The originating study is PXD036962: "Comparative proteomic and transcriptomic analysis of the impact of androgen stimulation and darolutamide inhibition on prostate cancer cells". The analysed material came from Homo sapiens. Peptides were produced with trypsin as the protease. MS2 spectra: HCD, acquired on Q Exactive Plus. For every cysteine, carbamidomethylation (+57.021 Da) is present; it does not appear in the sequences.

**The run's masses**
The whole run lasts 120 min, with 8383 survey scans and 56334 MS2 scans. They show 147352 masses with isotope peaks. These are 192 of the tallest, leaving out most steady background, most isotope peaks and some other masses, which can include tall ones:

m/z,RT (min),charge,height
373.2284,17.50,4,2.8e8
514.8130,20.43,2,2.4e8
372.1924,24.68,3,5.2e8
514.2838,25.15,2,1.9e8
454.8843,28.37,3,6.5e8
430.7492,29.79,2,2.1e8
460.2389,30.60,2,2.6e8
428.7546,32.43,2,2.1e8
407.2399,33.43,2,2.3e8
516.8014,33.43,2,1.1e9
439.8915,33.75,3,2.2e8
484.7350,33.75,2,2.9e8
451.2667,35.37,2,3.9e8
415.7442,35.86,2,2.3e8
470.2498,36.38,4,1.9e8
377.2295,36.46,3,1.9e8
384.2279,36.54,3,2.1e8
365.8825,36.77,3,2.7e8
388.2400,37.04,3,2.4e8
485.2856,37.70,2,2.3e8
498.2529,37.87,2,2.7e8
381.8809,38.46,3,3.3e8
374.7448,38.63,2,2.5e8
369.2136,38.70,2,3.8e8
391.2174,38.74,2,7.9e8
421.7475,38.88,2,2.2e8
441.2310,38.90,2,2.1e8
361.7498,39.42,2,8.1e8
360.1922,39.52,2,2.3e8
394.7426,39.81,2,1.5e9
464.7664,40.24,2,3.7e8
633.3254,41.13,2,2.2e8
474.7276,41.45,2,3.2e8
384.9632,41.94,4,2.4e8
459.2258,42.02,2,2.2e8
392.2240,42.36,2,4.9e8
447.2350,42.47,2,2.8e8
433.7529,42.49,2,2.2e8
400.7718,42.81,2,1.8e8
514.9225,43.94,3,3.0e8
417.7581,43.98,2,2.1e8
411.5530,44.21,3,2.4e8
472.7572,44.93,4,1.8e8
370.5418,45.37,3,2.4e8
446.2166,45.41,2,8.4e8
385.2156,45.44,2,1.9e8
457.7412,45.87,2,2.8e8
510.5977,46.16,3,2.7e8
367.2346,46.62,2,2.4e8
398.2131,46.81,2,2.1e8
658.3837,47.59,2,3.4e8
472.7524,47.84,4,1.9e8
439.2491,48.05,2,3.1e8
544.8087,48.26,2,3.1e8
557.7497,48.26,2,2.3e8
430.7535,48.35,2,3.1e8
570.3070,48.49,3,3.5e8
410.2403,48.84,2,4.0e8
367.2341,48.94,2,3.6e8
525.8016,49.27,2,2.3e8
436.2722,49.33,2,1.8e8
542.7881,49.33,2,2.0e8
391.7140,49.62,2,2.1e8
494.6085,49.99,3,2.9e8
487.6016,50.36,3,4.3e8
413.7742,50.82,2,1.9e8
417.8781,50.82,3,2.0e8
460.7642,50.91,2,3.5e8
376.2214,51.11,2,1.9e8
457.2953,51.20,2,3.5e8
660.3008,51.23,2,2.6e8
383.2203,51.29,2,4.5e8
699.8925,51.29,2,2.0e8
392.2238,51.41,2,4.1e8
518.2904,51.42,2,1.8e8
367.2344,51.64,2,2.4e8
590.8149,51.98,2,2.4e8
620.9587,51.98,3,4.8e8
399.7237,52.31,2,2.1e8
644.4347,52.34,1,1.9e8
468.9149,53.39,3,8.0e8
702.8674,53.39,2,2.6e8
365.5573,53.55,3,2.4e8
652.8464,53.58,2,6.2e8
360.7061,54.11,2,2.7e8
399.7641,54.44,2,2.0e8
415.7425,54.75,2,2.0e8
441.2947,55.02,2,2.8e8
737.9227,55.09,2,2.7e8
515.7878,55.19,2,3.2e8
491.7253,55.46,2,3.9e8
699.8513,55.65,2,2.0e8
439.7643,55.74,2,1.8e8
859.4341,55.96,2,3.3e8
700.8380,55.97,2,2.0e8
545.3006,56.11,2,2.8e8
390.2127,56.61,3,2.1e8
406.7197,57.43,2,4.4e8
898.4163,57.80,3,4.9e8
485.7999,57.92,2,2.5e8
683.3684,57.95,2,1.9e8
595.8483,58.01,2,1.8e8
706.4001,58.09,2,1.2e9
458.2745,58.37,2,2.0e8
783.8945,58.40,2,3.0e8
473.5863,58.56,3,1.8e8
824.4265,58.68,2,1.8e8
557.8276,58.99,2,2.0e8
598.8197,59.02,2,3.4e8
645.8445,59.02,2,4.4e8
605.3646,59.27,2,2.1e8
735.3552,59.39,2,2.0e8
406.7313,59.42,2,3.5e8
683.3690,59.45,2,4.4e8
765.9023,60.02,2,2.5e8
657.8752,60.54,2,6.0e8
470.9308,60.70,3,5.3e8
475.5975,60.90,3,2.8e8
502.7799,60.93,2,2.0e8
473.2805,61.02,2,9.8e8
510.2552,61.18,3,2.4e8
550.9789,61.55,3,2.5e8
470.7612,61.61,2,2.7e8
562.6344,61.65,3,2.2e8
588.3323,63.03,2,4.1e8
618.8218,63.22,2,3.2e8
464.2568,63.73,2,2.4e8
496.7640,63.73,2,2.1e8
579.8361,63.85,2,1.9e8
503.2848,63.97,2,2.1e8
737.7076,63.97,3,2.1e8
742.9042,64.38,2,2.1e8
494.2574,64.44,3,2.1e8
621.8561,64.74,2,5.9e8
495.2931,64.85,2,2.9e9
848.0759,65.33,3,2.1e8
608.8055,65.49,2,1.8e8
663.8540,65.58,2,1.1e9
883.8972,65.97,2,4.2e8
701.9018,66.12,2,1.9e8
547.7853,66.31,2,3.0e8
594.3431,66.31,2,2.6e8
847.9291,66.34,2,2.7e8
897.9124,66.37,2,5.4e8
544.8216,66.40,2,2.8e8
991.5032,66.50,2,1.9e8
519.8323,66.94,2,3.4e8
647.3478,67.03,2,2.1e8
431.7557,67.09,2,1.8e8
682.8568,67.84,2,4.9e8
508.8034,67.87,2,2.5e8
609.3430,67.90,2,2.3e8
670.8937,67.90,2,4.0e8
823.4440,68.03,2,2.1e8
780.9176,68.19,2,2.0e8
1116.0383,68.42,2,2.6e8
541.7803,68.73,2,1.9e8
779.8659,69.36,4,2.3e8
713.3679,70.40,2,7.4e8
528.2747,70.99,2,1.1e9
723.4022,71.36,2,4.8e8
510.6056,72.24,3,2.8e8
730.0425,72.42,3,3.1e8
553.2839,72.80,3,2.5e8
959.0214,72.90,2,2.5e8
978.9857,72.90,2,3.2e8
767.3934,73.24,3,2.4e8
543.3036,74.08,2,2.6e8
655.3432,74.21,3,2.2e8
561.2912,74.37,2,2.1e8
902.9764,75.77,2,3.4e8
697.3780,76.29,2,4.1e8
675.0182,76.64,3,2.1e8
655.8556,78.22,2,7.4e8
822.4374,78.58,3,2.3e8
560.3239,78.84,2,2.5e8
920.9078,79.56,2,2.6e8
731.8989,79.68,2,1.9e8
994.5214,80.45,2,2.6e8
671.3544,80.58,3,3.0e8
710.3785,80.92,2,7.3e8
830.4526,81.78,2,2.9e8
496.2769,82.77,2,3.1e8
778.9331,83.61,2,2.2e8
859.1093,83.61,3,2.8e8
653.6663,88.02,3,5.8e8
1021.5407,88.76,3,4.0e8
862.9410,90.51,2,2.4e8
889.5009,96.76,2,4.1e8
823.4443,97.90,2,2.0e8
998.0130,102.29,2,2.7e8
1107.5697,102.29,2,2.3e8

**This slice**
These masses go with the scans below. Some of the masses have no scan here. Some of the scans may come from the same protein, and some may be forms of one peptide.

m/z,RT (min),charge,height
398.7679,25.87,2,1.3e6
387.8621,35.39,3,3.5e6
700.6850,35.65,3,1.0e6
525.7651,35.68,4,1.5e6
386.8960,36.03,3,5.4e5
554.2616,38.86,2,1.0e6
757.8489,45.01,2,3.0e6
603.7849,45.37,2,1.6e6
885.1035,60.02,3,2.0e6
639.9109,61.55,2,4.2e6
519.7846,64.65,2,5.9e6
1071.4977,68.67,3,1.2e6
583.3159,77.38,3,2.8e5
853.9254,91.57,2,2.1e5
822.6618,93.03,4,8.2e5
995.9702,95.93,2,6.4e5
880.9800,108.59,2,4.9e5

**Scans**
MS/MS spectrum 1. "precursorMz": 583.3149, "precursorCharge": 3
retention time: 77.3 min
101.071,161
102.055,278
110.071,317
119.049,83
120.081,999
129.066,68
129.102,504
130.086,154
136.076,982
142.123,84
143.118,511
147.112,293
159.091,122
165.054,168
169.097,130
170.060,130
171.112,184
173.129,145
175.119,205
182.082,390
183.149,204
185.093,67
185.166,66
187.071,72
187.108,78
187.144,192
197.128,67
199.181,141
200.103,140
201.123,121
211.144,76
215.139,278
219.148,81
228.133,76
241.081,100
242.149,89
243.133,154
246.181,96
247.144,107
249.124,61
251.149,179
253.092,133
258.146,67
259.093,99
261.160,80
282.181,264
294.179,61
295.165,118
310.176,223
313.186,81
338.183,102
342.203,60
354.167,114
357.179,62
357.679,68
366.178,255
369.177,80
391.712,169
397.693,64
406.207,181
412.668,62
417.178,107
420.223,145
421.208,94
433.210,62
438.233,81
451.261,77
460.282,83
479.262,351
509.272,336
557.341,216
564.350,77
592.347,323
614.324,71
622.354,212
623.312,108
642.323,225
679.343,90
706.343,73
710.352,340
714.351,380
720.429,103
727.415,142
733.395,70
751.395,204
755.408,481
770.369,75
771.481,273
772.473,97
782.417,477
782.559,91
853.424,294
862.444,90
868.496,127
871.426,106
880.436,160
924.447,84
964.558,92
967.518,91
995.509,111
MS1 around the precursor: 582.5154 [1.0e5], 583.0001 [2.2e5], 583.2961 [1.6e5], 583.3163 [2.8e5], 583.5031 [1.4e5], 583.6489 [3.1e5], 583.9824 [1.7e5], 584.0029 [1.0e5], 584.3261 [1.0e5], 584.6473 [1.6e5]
Match: LHDLLYIEEIAQYK, 99%
From: Probable helicase with zinc finger domain (HELZ, P42694)
Ion assignments:
- 101.071: Imm-Q
- 102.055: Imm-E
- 110.071: Imm-H
- 129.102: y(1)-H2O
- 130.086: y(1)-NH3
- 136.076: Imm-Y
- 147.112: y(1)
- 251.149: b(2)
- 310.176: y(2)
- 313.186: internal-IAQ
- 338.183: a(3)
- 342.203: internal-DLL
- 366.178: b(3)
- 420.223: y(3)-H2O
- 421.208: y(3)-NH3
- 438.233: y(3)
- 479.262: b(4)
- 509.272: y(4)
- 564.350: a(5)
- 592.347: b(5)
- 622.354: y(5)
- 727.415: a(6)
- 733.395: y(6)-H2O
- 751.395: y(6)
- 755.408: b(6)
- 862.444: y(7)-H2O
- 868.496: b(7)
- 880.436: y(7)

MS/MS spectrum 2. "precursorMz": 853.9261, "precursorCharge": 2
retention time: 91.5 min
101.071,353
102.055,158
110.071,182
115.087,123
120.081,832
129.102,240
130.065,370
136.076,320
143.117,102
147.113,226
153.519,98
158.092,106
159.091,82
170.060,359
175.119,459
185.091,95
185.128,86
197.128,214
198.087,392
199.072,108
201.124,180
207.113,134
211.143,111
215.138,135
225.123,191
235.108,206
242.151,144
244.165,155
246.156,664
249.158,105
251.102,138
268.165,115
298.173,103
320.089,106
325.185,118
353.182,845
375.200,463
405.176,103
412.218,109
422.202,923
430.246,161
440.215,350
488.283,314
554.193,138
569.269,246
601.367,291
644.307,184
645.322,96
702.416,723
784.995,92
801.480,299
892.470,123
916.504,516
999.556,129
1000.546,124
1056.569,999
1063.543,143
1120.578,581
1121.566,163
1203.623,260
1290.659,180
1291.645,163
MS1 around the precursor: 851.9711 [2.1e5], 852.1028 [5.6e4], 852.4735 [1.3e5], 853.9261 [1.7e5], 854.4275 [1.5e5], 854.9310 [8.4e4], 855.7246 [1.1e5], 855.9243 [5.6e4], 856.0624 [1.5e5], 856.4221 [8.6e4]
Match: [-17.0265]-QLQSFGM[+15.9949]DVTLLEAR, 99%
From: Lysine-specific histone demethylase 1A (KDM1A, O60341)
Ion assignments:
- 101.071: Imm-Q
- 102.055: Imm-E
- 120.081: Imm-F
- 158.092: y(1)-NH3
- 175.119: y(1)
- 197.128: a(2)
- 201.124: internal-VT
- 207.113: b(2)-H2O
- 215.138: internal-TL
- 225.123: b(2)
- 235.108: internal-SF
- 242.151: internal-LQ
- 246.156: y(2)
- 320.089: internal-GM[+15.9949]D
- 325.185: a(3)
- 353.182: b(3)
- 375.200: y(3)
- 412.218: a(4)
- 422.202: b(4)-H2O
- 440.215: b(4)
- 488.283: y(4)
- 569.269: b(5)-H2O
- 601.367: y(5)
- 644.307: b(6)
- 702.416: y(6)
- 801.480: y(7)
- 916.504: y(8)
- 1056.569: y(10)-CH4SO
- 1063.543: y(9)
- 1120.578: y(10)

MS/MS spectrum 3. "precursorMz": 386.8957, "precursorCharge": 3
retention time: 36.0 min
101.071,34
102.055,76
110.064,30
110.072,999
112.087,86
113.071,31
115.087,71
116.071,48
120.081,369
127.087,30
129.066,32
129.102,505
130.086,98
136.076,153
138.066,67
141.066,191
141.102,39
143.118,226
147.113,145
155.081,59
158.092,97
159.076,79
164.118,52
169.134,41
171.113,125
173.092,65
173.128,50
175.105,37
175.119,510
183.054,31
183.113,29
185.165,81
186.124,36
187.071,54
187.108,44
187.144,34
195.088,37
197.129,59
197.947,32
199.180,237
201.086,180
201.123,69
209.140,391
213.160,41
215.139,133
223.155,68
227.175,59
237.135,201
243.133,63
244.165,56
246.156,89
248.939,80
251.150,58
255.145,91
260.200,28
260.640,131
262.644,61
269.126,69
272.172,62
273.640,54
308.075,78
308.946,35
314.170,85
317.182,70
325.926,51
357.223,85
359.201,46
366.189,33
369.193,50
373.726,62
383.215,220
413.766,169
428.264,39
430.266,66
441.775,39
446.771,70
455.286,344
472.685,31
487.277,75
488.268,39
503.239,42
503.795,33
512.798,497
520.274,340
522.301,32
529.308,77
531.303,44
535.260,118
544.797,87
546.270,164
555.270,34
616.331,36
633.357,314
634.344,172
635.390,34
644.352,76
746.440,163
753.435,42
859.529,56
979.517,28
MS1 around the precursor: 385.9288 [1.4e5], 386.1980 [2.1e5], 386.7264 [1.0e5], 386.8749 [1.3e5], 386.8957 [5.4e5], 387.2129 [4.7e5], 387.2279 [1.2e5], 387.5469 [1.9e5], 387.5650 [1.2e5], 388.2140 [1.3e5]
Match: VAELILHHAR, 99%
From: Uncharacterized aarF domain-containing protein kinase 2 (ADCK2, Q7Z695)
Ion assignments:
- 102.055: Imm-E
- 110.072: Imm-H
- 112.087: Imm-R-NH3
- 143.118: a(2)
- 158.092: y(1)-NH3
- 171.113: b(2)
- 175.119: y(1)
- 246.156: y(2)
- 260.640: y(4)^2
- 314.170: internal-AEL
- 317.182: y(5)^2
- 366.189: y(3)-NH3
- 373.726: y(6)^2
- 383.215: y(3)
- 430.266: y(7)^2
- 520.274: y(4)
- 616.331: y(5)-NH3
- 633.357: y(5)
- 746.440: y(6)
- 859.529: y(7)

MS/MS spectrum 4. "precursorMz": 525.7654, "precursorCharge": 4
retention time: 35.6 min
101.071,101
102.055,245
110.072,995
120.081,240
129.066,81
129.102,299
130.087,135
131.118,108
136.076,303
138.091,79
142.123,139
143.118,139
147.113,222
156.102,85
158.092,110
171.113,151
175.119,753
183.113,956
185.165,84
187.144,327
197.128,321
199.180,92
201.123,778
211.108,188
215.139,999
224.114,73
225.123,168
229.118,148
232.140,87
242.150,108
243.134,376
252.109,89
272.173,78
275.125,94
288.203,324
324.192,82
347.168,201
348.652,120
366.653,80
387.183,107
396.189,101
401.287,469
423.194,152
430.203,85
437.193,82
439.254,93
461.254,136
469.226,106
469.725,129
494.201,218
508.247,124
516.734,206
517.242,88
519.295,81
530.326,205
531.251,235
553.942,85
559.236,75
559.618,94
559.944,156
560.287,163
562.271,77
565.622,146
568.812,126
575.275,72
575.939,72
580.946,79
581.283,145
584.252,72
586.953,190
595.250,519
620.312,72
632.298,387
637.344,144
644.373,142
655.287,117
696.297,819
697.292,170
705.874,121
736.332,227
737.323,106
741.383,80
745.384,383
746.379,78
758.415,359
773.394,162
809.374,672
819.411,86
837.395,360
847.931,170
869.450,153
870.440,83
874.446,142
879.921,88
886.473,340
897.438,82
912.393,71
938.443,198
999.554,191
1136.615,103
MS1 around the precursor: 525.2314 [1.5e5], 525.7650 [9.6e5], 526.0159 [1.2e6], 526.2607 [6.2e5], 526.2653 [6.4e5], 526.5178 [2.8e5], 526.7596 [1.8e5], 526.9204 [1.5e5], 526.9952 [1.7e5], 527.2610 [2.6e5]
Match: EVLGSGM[+15.9949]HHHLQNNELLR, 99%
From: Interferon-related developmental regulator 2 (IFRD2, Q12894)
Ion assignments:
- 101.071: Imm-Q
- 102.055: a(1)
- 110.072: Imm-H
- 158.092: y(1)-NH3
- 175.119: y(1)
- 201.123: a(2)
- 211.108: b(2)-H2O
- 229.118: b(2)
- 288.203: y(2)
- 324.192: b(3)-H2O
- 401.287: y(3)
- 530.326: y(4)
- 568.812: y(9)^2
- 586.953: y(15)^3
- 637.344: y(10)^2
- 644.373: y(5)
- 705.874: y(11)^2
- 741.383: y(6)-NH3
- 758.415: y(6)
- 847.931: y(15)-CH4SO^2
- 869.450: y(7)-NH3
- 879.921: y(15)^2
- 886.473: y(7)
- 999.554: y(8)
- 1136.615: y(9)

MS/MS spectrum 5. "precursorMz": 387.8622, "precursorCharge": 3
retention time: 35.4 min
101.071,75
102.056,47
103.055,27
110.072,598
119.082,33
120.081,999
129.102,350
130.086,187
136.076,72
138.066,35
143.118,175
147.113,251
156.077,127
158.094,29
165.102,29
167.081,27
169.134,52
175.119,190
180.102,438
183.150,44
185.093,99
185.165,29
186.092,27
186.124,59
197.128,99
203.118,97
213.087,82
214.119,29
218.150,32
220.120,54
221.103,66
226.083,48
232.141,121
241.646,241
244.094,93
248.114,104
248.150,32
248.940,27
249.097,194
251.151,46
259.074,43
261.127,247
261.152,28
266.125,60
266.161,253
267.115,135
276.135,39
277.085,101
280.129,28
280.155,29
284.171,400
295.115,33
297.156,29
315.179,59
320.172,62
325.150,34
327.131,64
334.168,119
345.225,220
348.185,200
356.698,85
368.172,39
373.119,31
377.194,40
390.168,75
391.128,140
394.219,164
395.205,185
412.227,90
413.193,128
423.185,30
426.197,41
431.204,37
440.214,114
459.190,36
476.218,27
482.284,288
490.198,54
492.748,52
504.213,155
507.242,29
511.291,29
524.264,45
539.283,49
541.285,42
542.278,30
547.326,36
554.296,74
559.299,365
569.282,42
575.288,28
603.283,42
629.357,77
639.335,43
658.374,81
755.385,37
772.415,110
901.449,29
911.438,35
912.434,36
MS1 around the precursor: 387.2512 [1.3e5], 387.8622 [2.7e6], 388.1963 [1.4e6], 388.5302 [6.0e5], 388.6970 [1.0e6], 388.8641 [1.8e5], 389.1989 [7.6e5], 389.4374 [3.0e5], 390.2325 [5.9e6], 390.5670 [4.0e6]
Match: IM[+15.9949]ENVFQHK, 99%
From: Terminal uridylyltransferase 7 (TUT7, Q5VYS8)
Ion assignments:
- 101.071: Imm-Q
- 102.056: Imm-E
- 110.072: Imm-H
- 120.081: Imm-F
- 129.102: y(1)-H2O
- 130.086: y(1)-NH3
- 147.113: y(1)
- 197.128: b(2)-CH4SO
- 261.127: b(2)
- 266.161: y(2)-H2O
- 280.155: y(4)^2
- 284.171: y(2)
- 373.119: internal-M[+15.9949]EN-H2O
- 390.168: b(3)
- 391.128: internal-M[+15.9949]EN
- 394.219: y(3)-H2O
- 395.205: y(3)-NH3
- 412.227: y(3)
- 413.193: internal-FQH
- 440.214: b(4)-CH4SO
- 476.218: a(4)
- 490.198: internal-M[+15.9949]ENV
- 504.213: b(4)
- 539.283: b(5)-CH4SO
- 541.285: y(4)-H2O
- 542.278: y(4)-NH3
- 559.299: y(4)
- 575.288: a(5)
- 603.283: b(5)
- 658.374: y(5)
- 755.385: y(6)-NH3
- 772.415: y(6)
- 901.449: y(7)

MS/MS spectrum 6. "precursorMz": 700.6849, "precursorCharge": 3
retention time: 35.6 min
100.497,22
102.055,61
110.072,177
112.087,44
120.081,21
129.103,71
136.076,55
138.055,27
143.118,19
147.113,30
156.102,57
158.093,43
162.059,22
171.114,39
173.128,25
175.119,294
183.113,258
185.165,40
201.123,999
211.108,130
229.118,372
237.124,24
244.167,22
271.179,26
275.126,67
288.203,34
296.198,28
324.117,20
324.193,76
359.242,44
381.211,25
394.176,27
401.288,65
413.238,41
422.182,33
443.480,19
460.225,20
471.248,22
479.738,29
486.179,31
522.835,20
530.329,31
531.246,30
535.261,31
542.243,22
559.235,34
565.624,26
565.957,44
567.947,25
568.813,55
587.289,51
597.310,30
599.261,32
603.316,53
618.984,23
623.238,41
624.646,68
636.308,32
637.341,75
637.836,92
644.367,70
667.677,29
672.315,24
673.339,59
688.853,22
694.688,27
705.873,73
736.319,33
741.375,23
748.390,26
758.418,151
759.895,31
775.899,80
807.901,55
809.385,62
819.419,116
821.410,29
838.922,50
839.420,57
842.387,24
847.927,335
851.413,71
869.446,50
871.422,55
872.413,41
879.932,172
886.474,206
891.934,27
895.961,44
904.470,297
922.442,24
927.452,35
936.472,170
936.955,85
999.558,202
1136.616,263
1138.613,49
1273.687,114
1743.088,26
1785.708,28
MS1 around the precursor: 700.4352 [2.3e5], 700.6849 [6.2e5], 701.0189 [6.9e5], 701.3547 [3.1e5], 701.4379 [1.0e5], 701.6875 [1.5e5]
The same neutral mass as scan 4, in a different charge state and at about the same time. Shared peaks include scan 4's y(6), y(7), y(8), y(9), y(9)^2, y(10)^2, y(11)^2 and y(15)^2.
Match: EVLGSGM[+15.9949]HHHLQNNELLR, 99%
From: Interferon-related developmental regulator 2 (IFRD2, Q12894)
Ion assignments:
- 102.055: a(1)
- 110.072: Imm-H
- 112.087: Imm-R-NH3
- 143.118: internal-LG-CO
- 158.093: y(1)-NH3
- 171.114: internal-LG
- 175.119: y(1)
- 201.123: a(2)
- 211.108: b(2)-H2O
- 229.118: b(2)
- 271.179: y(2)-NH3
- 275.126: internal-HH
- 288.203: y(2)
- 324.193: b(3)-H2O
- 381.211: b(4)-H2O
- 401.288: y(3)
- 530.329: y(4)
- 542.243: b(10)-H2O^2
- 568.813: y(9)^2
- 624.646: y(16)^3
- 637.341: y(10)^2
- 644.367: y(5)
- 694.688: prec-H2O^3
- 705.873: y(11)^2
- 758.418: y(6)
- 775.899: y(13)-CH4SO^2
- 807.901: y(13)^2
- 819.419: y(14)-CH4SO^2
- 847.927: y(15)-CH4SO^2
- 851.413: y(14)^2
- 869.446: y(7)-NH3
- 871.422: y(15)-NH3^2
- 879.932: y(15)^2
- 886.474: y(7)
- 904.470: y(16)-CH4SO^2
- 936.472: y(16)^2
- 999.558: y(8)
- 1136.616: y(9)
- 1273.687: y(10)

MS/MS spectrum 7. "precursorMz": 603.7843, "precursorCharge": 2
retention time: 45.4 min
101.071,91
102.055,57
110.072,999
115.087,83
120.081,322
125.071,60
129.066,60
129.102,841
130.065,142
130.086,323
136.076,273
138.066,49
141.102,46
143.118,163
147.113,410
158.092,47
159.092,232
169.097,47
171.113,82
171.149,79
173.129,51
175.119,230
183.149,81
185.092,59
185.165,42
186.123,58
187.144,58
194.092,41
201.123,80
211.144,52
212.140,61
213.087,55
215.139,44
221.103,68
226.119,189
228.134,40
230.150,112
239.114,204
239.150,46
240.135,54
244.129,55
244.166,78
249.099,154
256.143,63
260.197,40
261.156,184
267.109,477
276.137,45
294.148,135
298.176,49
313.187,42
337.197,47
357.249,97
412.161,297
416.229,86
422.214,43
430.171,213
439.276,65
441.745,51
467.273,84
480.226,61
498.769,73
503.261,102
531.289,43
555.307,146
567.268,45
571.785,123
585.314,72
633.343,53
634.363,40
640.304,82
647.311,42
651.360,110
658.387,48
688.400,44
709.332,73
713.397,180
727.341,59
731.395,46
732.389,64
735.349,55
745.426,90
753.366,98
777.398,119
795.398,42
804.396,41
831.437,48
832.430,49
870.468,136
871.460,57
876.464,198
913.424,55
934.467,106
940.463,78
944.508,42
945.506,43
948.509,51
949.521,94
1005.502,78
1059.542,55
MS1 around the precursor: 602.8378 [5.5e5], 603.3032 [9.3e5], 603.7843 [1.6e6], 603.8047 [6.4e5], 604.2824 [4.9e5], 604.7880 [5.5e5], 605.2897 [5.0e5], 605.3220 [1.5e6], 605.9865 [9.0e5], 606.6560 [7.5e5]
Match: HEYPLSWM[+15.9949]K, 99%
From: NAD-dependent protein deacetylase sirtuin-2 (SIRT2, Q8IXJ6)
Ion assignments:
- 102.055: Imm-E
- 110.072: Imm-H
- 129.102: y(1)-H2O
- 130.086: y(1)-NH3
- 136.076: Imm-Y
- 147.113: y(1)
- 159.092: Imm-W
- 230.150: y(2)-CH4SO
- 239.114: a(2)
- 249.099: b(2)-H2O
- 267.109: b(2)
- 276.137: y(2)-H2O
- 294.148: y(2)
- 298.176: internal-PLS
- 412.161: b(3)-H2O
- 416.229: y(3)-CH4SO
- 430.171: b(3)
- 480.226: y(3)
- 503.261: y(4)-CH4SO
- 567.268: y(4)
- 571.785: prec-CH4SO^2
- 640.304: b(5)
- 709.332: b(6)-H2O
- 713.397: y(6)-CH4SO
- 727.341: b(6)
- 777.398: y(6)
- 876.464: y(7)-CH4SO
- 913.424: b(7)
- 940.463: y(7)
- 1005.502: y(8)-CH4SO

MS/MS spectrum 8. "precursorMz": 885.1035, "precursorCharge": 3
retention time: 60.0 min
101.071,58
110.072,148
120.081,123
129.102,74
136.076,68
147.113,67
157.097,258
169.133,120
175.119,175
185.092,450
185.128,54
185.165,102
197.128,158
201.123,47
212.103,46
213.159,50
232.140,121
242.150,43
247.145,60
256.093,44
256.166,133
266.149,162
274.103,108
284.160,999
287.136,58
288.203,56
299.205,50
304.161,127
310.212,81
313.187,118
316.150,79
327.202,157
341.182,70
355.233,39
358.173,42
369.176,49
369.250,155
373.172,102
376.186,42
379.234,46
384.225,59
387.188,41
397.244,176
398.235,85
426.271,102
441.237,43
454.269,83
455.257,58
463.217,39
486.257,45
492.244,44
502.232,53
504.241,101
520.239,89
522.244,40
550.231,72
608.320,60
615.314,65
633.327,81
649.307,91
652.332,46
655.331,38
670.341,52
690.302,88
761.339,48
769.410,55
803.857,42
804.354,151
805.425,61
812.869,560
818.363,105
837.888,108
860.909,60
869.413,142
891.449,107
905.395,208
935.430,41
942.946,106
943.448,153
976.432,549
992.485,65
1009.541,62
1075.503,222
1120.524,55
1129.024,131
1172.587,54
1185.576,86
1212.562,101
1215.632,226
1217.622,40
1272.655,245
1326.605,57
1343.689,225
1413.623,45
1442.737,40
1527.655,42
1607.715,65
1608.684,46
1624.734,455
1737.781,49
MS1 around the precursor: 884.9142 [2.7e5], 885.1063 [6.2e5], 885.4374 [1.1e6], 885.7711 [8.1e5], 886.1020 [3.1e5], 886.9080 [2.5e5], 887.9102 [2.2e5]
Match: SPVIGSEVFLPNSNHVASGAGEAEER, 99%
From: Protein PML (PML, P29590)
Ion assignments:
- 110.072: Imm-H
- 120.081: Imm-F
- 157.097: a(2)
- 169.133: internal-PV-CO
- 175.119: y(1)
- 185.092: b(2)
- 185.165: internal-VI-CO
- 197.128: internal-PV
- 212.103: internal-PN
- 213.159: internal-VI
- 247.145: internal-VF
- 256.093: internal-GSE-H2O
- 256.166: a(3)
- 266.149: b(3)-H2O
- 274.103: internal-GSE
- 284.160: b(3)
- 287.136: y(2)-NH3
- 304.161: y(2)
- 310.212: internal-PVI
- 316.150: internal-SEV
- 358.173: internal-EVF-H2O
- 369.250: a(4)
- 373.172: internal-GSEV
- 376.186: internal-EVF
- 379.234: b(4)-H2O
- 387.188: internal-IGSE
- 397.244: b(4)
- 454.269: b(5)
- 463.217: internal-SEVF
- 504.241: y(4)
- 649.307: internal-PNSNHV
- 652.332: b(7)-H2O
- 670.341: b(7)
- 690.302: y(6)
- 761.339: y(7)
- 769.410: b(8)
- 803.857: y(16)-H2O^2
- 804.354: y(16)-NH3^2
- 812.869: y(16)^2
- 818.363: y(8)
- 869.413: y(17)^2
- 905.395: y(9)
- 942.946: y(18)^2
- 943.448: y(18)^2 M+1
- 976.432: y(10)
- 992.485: y(19)^2
- 1075.503: y(11)
- 1120.524: y(22)-NH3^2
- 1129.024: y(22)^2
- 1185.576: y(23)^2
- 1212.562: y(12)
- 1326.605: y(13)
- 1413.623: y(14)
- 1607.715: y(16)-NH3
- 1624.734: y(16)
Probable co-eluting peptide: LAAAVAGPGGLSGSTLVDGR (2+, m/z 884.98): b(2) 185.128, y(2) 232.140, b(4) 327.202, b(5) 426.271, y(9) 891.449, y(13) 1215.632, y(14) 1272.655, y(15) 1343.689

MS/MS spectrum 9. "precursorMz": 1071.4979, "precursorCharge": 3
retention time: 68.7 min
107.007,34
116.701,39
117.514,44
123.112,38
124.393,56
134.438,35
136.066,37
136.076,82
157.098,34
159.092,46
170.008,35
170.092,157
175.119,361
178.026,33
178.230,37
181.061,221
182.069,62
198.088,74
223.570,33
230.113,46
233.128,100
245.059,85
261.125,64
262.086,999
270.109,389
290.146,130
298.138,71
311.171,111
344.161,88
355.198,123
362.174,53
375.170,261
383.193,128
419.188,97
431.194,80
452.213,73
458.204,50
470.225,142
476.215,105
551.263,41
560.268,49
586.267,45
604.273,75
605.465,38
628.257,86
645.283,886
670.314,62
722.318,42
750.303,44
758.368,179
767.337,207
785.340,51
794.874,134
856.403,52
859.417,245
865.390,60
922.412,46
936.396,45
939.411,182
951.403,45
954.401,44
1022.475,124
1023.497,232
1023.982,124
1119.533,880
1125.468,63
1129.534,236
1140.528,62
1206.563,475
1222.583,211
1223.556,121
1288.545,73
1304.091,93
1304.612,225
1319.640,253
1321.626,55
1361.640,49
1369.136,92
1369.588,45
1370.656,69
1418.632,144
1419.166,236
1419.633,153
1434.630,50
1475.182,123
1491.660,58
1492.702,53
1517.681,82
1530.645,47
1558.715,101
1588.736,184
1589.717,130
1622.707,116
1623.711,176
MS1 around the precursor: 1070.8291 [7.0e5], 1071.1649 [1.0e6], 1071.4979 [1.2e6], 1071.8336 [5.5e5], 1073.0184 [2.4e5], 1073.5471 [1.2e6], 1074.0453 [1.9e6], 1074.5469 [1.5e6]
Match: NM[+15.9949]ITQYWPDRETAPGDISPYTIPEEDR at M+2, 99%
From: Importin-7 (IPO7, O95373)
Ion assignments:
- 136.076: Imm-Y
- 159.092: Imm-W
- 175.119: y(1)
- 198.088: b(2)-CH4SO
- 230.113: internal-TQ
- 245.059: b(2)-NH3
- 261.125: internal-M[+15.9949]I
- 262.086: b(2)
- 270.109: internal-PGD
- 290.146: y(2)
- 311.171: b(3)-CH4SO
- 344.161: internal-M[+15.9949]IT-H2O
- 362.174: internal-M[+15.9949]IT
- 375.170: b(3)
- 383.193: internal-PGDI
- 419.188: y(3)
- 458.204: b(4)-H2O
- 470.225: internal-PGDIS
- 476.215: b(4)
- 551.263: y(9)-H2O^2
- 560.268: y(9)^2
- 586.267: b(5)-H2O
- 604.273: b(5)
- 628.257: y(5)-NH3
- 645.283: y(5)
- 670.314: internal-PDRETA
- 750.303: b(6)-NH3
- 758.368: y(6)
- 767.337: b(6)
- 794.874: y(14)^2
- 859.417: y(7)
- 936.396: b(7)-NH3
- 1022.475: y(8)
- 1023.497: y(18)^2
- 1119.533: y(9)
- 1129.534: y(20)^2
- 1206.563: y(10)
- 1222.583: y(21)^2
- 1304.091: y(22)^2
- 1319.640: y(11)
- 1418.632: y(24)^2
- 1475.182: y(25)^2
- 1588.736: y(14)
- 1622.707: b(13)
- 1623.711: b(13) M+1

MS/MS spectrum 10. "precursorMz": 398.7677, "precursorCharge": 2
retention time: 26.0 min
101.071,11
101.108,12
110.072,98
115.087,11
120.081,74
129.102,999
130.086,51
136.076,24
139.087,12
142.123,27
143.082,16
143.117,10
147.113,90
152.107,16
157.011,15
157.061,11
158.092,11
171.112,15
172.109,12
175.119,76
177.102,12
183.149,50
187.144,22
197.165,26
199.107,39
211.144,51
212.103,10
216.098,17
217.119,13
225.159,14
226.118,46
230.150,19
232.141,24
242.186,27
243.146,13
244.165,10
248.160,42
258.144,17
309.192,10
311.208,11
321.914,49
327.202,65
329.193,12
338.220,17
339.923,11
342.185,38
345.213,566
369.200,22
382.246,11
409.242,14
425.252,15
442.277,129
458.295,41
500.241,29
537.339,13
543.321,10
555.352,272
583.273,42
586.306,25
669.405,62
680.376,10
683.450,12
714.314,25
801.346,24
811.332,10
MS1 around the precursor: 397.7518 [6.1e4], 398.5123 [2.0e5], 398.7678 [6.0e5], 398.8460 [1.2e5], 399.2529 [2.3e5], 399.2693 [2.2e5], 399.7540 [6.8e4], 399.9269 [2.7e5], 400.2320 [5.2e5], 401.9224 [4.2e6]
Match: IKPLPTK, 95%
From: Lysine-specific histone demethylase 1A (KDM1A, O60341) (or a close relative)
Ion assignments:
- 101.108: Imm-K
- 129.102: y(1)-H2O
- 130.086: y(1)-NH3
- 147.113: y(1)
- 225.159: b(2)-NH3
- 230.150: y(2)-H2O
- 242.186: b(2)
- 248.160: y(2)
- 327.202: y(3)-H2O
- 345.213: y(3)
- 409.242: internal-PLPT
- 458.295: y(4)
- 537.339: y(5)-H2O
- 555.352: y(5)
- 683.450: y(6)

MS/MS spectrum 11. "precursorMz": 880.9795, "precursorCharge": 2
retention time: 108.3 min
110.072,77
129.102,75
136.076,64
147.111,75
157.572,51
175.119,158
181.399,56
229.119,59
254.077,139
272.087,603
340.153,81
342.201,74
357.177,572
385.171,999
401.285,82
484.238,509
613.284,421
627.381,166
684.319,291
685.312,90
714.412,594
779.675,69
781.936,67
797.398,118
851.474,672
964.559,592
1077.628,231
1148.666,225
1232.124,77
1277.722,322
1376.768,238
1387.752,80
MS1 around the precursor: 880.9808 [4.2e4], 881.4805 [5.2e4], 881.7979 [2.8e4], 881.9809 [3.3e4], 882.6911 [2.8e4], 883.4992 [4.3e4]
Match: [+27.9949]-ENIVEAIIHSPELIR, 90%
From: Importin-7 (IPO7, O95373)
Ion assignments:
- 110.072: Imm-H
- 175.119: y(1)
- 229.119: internal-VE
- 254.077: b(2)-H2O
- 272.087: b(2)
- 342.201: internal-IVE
- 357.177: a(3)
- 385.171: b(3)
- 401.285: y(3)
- 484.238: b(4)
- 613.284: b(5)
- 627.381: y(5)
- 684.319: b(6)
- 714.412: y(6)
- 797.398: b(7)
- 851.474: y(7)
- 964.559: y(8)
- 1077.628: y(9)
- 1148.666: y(10)
- 1277.722: y(11)
- 1376.768: y(12)

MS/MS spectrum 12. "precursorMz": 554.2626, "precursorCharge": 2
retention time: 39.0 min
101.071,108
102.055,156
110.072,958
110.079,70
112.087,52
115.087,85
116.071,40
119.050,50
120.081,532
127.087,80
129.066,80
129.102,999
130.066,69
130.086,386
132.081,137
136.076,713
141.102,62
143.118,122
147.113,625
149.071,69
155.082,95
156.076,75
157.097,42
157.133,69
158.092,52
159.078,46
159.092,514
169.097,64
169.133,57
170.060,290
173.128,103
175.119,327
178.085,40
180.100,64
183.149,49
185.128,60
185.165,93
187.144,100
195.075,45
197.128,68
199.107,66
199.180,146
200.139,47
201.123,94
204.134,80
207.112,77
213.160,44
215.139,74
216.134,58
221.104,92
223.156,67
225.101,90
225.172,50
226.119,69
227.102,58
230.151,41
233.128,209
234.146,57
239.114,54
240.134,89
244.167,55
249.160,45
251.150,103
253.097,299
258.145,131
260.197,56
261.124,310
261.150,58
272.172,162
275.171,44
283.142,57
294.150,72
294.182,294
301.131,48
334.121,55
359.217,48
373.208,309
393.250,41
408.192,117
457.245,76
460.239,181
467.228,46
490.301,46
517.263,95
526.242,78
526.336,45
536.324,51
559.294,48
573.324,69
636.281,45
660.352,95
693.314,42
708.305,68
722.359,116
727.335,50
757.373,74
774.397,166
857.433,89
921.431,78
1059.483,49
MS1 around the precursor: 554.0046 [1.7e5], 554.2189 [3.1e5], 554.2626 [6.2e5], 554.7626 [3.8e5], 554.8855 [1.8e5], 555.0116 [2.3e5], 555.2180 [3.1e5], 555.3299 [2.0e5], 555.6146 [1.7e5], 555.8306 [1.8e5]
Match: WM[+15.9949]NSLSPEK, 99%
From: Probable helicase with zinc finger domain (HELZ, P42694)
Ion assignments:
- 102.055: Imm-E
- 129.102: y(1)-H2O
- 130.086: y(1)-NH3
- 147.113: y(1)
- 159.092: Imm-W
- 258.145: y(2)-H2O
- 334.121: b(2)
- 373.208: y(3)
- 460.239: y(4)
- 573.324: y(5)
- 660.352: y(6)
- 757.373: y(7)-NH3
- 774.397: y(7)
- 857.433: y(8)-CH4SO
- 921.431: y(8)

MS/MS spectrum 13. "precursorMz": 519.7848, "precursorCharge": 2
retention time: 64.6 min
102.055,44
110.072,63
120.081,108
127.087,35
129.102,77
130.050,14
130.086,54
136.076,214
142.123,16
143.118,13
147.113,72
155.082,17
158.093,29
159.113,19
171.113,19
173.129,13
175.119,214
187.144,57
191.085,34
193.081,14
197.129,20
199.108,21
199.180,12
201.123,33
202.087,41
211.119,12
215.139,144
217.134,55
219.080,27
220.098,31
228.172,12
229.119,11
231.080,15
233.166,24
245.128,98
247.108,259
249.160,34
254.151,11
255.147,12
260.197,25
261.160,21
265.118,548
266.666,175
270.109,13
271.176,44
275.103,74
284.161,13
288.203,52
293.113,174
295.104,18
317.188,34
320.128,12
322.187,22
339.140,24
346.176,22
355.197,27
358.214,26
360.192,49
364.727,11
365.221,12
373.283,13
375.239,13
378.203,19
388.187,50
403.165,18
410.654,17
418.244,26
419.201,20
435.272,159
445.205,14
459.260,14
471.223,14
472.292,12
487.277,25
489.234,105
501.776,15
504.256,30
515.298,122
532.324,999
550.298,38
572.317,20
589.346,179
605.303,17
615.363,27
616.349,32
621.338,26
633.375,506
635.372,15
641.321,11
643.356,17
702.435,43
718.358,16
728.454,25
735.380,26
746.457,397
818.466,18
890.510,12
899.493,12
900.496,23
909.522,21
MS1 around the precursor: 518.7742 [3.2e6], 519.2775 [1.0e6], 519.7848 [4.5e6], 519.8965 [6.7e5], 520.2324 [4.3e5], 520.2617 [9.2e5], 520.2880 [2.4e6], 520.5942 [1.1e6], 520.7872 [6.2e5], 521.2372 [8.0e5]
Match: EYITPFIR, 99%
From: Importin-7 (IPO7, O95373)
Ion assignments:
- 102.055: a(1)
- 120.081: Imm-F
- 136.076: Imm-Y
- 158.093: y(1)-NH3
- 171.113: internal-TP-CO
- 175.119: y(1)
- 187.144: internal-IT-CO
- 197.129: internal-IT-H2O
- 199.108: internal-TP
- 215.139: internal-IT
- 217.134: internal-PF-CO
- 233.166: internal-FI-CO
- 245.128: internal-PF
- 261.160: internal-FI
- 265.118: a(2)
- 266.666: y(4)^2
- 271.176: y(2)-NH3
- 275.103: b(2)-H2O
- 288.203: y(2)
- 293.113: b(2)
- 317.188: y(5)^2
- 346.176: internal-TPF
- 358.214: internal-PFI
- 364.727: y(6)-H2O^2
- 365.221: y(6)-NH3^2
- 378.203: a(3)
- 388.187: b(3)-H2O
- 418.244: y(3)-NH3
- 435.272: y(3)
- 459.260: internal-ITPF
- 489.234: b(4)-H2O
- 515.298: y(4)-NH3
- 532.324: y(4)
- 615.363: y(5)-H2O
- 616.349: y(5)-NH3
- 633.375: y(5)
- 746.457: y(6)
- 909.522: y(7)

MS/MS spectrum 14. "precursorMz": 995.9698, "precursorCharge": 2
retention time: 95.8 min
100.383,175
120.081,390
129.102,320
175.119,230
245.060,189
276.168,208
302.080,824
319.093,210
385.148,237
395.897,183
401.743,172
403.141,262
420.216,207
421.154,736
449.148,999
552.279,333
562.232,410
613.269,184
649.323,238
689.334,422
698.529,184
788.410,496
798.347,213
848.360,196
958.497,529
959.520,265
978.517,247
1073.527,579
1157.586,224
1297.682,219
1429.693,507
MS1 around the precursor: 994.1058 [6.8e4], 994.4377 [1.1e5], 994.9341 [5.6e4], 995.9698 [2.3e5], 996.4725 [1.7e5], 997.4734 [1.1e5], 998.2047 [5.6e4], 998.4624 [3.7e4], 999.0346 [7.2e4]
Match: M[+15.9949]N[-17.0265]GFIDQIDGIVHFETR, 75% or none of these, 25%
From: COP9 signalosome complex subunit 4 (COPS4, Q9BT78), if the peptide is right
Ion assignments:
- 120.081: Imm-F
- 175.119: y(1)
- 245.060: b(2)
- 276.168: y(2)
- 302.080: b(3)
- 385.148: b(4)-CH4SO
- 421.154: a(4)
- 449.148: b(4)
- 552.279: y(4)
- 562.232: b(5)
- 649.323: y(11)-NH3^2
- 689.334: y(5)
- 788.410: y(6)
- 958.497: y(8)
- 1073.527: y(9)
- 1429.693: y(12)

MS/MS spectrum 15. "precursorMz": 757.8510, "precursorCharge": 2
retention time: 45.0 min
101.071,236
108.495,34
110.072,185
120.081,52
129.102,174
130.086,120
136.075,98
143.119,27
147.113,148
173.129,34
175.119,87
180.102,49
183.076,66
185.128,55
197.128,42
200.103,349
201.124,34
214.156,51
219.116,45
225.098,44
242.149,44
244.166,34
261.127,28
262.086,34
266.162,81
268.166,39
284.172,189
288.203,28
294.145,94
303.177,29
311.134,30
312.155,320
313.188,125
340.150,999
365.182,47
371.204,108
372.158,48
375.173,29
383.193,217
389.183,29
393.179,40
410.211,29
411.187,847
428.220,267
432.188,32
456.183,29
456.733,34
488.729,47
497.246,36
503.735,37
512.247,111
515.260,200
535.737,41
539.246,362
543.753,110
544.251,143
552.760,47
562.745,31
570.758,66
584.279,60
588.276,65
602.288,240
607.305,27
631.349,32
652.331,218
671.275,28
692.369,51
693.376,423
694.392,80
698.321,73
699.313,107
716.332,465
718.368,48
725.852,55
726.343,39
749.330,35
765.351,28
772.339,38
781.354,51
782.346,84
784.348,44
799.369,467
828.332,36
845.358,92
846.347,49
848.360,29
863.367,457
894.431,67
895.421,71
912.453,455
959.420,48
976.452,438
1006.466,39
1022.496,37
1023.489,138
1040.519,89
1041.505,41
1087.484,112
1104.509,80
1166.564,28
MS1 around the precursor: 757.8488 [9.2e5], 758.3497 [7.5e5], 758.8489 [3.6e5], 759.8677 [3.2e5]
Match: [-17.0265]-QDLAQLM[+15.9949]NSSGSHK, 99%
From: COP9 signalosome complex subunit 4 (COPS4, Q9BT78)
Ion assignments:
- 101.071: Imm-Q
- 110.072: Imm-H
- 129.102: y(1)-H2O
- 130.086: y(1)-NH3
- 147.113: y(1)
- 185.128: internal-LA
- 200.103: internal-AQ
- 214.156: internal-QL-CO
- 225.098: internal-SH
- 242.149: internal-QL
- 261.127: internal-LM[+15.9949]
- 262.086: internal-M[+15.9949]N
- 266.162: y(2)-H2O
- 284.172: y(2)
- 312.155: a(3)
- 313.188: internal-LAQ
- 340.150: b(3)
- 371.204: y(3)
- 383.193: a(4)
- 389.183: internal-QLM[+15.9949]
- 393.179: b(4)-H2O
- 410.211: y(4)-H2O
- 411.187: b(4)
- 432.188: y(8)^2
- 456.733: y(9)-CH4SO^2
- 488.729: y(9)^2
- 497.246: y(5)-H2O
- 515.260: y(5)
- 539.246: b(5)
- 543.753: y(10)-H2O^2
- 544.251: y(10)-NH3^2
- 552.760: y(10)^2
- 584.279: y(6)-H2O
- 588.276: y(11)^2
- 602.288: y(6)
- 652.331: b(6)
- 698.321: y(7)-H2O
- 716.332: y(7)
- 725.852: prec-CH4SO^2
- 749.330: prec-NH3^2
- 781.354: b(7)-H2O
- 782.346: b(7)-NH3
- 799.369: b(7)
- 845.358: y(8)-H2O
- 846.347: y(8)-NH3
- 863.367: y(8)
- 912.453: y(9)-CH4SO
- 959.420: y(9)-NH3
- 976.452: y(9)
- 1040.519: y(10)-CH4SO
- 1104.509: y(10)

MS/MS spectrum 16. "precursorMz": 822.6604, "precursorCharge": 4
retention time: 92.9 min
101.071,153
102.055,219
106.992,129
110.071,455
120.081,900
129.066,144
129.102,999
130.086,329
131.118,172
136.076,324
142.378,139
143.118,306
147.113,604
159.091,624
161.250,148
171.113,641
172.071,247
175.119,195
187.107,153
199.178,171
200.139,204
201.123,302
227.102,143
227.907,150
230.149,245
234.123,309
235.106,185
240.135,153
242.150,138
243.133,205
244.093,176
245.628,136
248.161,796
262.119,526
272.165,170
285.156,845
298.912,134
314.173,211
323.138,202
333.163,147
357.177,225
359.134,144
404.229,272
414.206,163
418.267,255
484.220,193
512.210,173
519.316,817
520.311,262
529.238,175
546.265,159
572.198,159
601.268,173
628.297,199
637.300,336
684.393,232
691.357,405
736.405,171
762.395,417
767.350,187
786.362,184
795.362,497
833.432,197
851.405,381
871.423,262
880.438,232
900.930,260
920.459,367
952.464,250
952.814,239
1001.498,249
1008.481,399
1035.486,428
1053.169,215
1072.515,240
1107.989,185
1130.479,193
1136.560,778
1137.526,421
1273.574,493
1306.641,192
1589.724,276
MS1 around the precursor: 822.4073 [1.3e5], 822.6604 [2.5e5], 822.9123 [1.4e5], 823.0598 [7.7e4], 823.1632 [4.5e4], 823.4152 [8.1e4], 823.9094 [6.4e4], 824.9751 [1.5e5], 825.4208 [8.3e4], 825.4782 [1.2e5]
Match: LGNFNLQDIEKDVVIWEHTDSAAGDTGITK at M+1, 95%
From: Terminal uridylyltransferase 7 (TUT7, Q5VYS8)
Ion assignments:
- 101.071: Imm-Q
- 102.055: Imm-E
- 110.071: Imm-H
- 120.081: Imm-F
- 129.066: internal-AG
- 129.102: y(1)-H2O
- 130.086: y(1)-NH3
- 143.118: a(2)
- 147.113: y(1)
- 159.091: Imm-W
- 171.113: b(2)
- 172.071: internal-GN
- 201.123: y(4)-NH3^2
- 230.149: y(2)-H2O
- 234.123: internal-NF-CO
- 242.150: internal-LQ
- 243.133: internal-IE
- 244.093: internal-QD
- 248.161: y(2)
- 262.119: internal-NF
- 285.156: b(3)
- 357.177: internal-LQD
- 414.206: b(4)-H2O
- 418.267: y(4)
- 519.316: y(5)
- 529.238: b(5)-NH3
- 546.265: b(5)
- 628.297: y(13)-H2O^2
- 637.300: y(13)^2
- 691.357: y(7)
- 762.395: y(8)
- 786.362: y(15)-NH3^2
- 833.432: y(9)
- 851.405: y(16)^2
- 900.930: y(17)^2
- 920.459: y(10)
- 952.464: y(26)^3
- 1001.498: y(27)^3
- 1035.486: y(11)
- 1136.560: y(12)

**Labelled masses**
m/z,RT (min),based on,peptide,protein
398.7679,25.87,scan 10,IKPLPTK,KDM1A (or a close relative)
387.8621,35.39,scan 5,IM[+15.9949]ENVFQHK,TUT7
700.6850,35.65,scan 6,EVLGSGM[+15.9949]HHHLQNNELLR,IFRD2
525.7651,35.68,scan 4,EVLGSGM[+15.9949]HHHLQNNELLR,IFRD2
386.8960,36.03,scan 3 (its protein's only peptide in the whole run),VAELILHHAR,ADCK2 (rests on one peptide)
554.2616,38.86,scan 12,WM[+15.9949]NSLSPEK,HELZ
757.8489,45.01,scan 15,[-17.0265]-QDLAQLM[+15.9949]NSSGSHK,COPS4
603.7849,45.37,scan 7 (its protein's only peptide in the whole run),HEYPLSWM[+15.9949]K,SIRT2 (rests on one peptide)
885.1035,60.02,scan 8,SPVIGSEVFLPNSNHVASGAGEAEER,PML
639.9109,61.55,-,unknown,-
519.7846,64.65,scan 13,EYITPFIR,IPO7
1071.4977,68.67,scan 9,NM[+15.9949]ITQYWPDRETAPGDISPYTIPEEDR at M+2,IPO7
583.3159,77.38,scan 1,LHDLLYIEEIAQYK,HELZ
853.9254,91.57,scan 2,[-17.0265]-QLQSFGM[+15.9949]DVTLLEAR,KDM1A
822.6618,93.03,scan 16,LGNFNLQDIEKDVVIWEHTDSAAGDTGITK at M+1,TUT7
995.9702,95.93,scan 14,M[+15.9949]N[-17.0265]GFIDQIDGIVHFETR (uncertain),"COPS4, if the peptide is right"
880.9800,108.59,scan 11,[+27.9949]-ENIVEAIIHSPELIR,IPO7

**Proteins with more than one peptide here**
- Scans 1 and 12: 2 peptides of Probable helicase with zinc finger domain (HELZ, P42694). These scans cover residues 243-251 and 460-473 of its 1942 residues.
- Scans 2 and 10: 2 peptides of Lysine-specific histone demethylase 1A (KDM1A, O60341). These scans cover residues 270-276 and 296-310 of its 852 residues. 1 of the peptides could also come from a close relative.
- Scans 5 and 16: 2 peptides of Terminal uridylyltransferase 7 (TUT7, Q5VYS8). These scans cover residues 322-330 and 494-523 of its 1495 residues.
- Scans 9, 11 and 13: 3 peptides of Importin-7 (IPO7, O95373). These scans cover residues 62-88, 93-107 and 533-540 of its 1038 residues.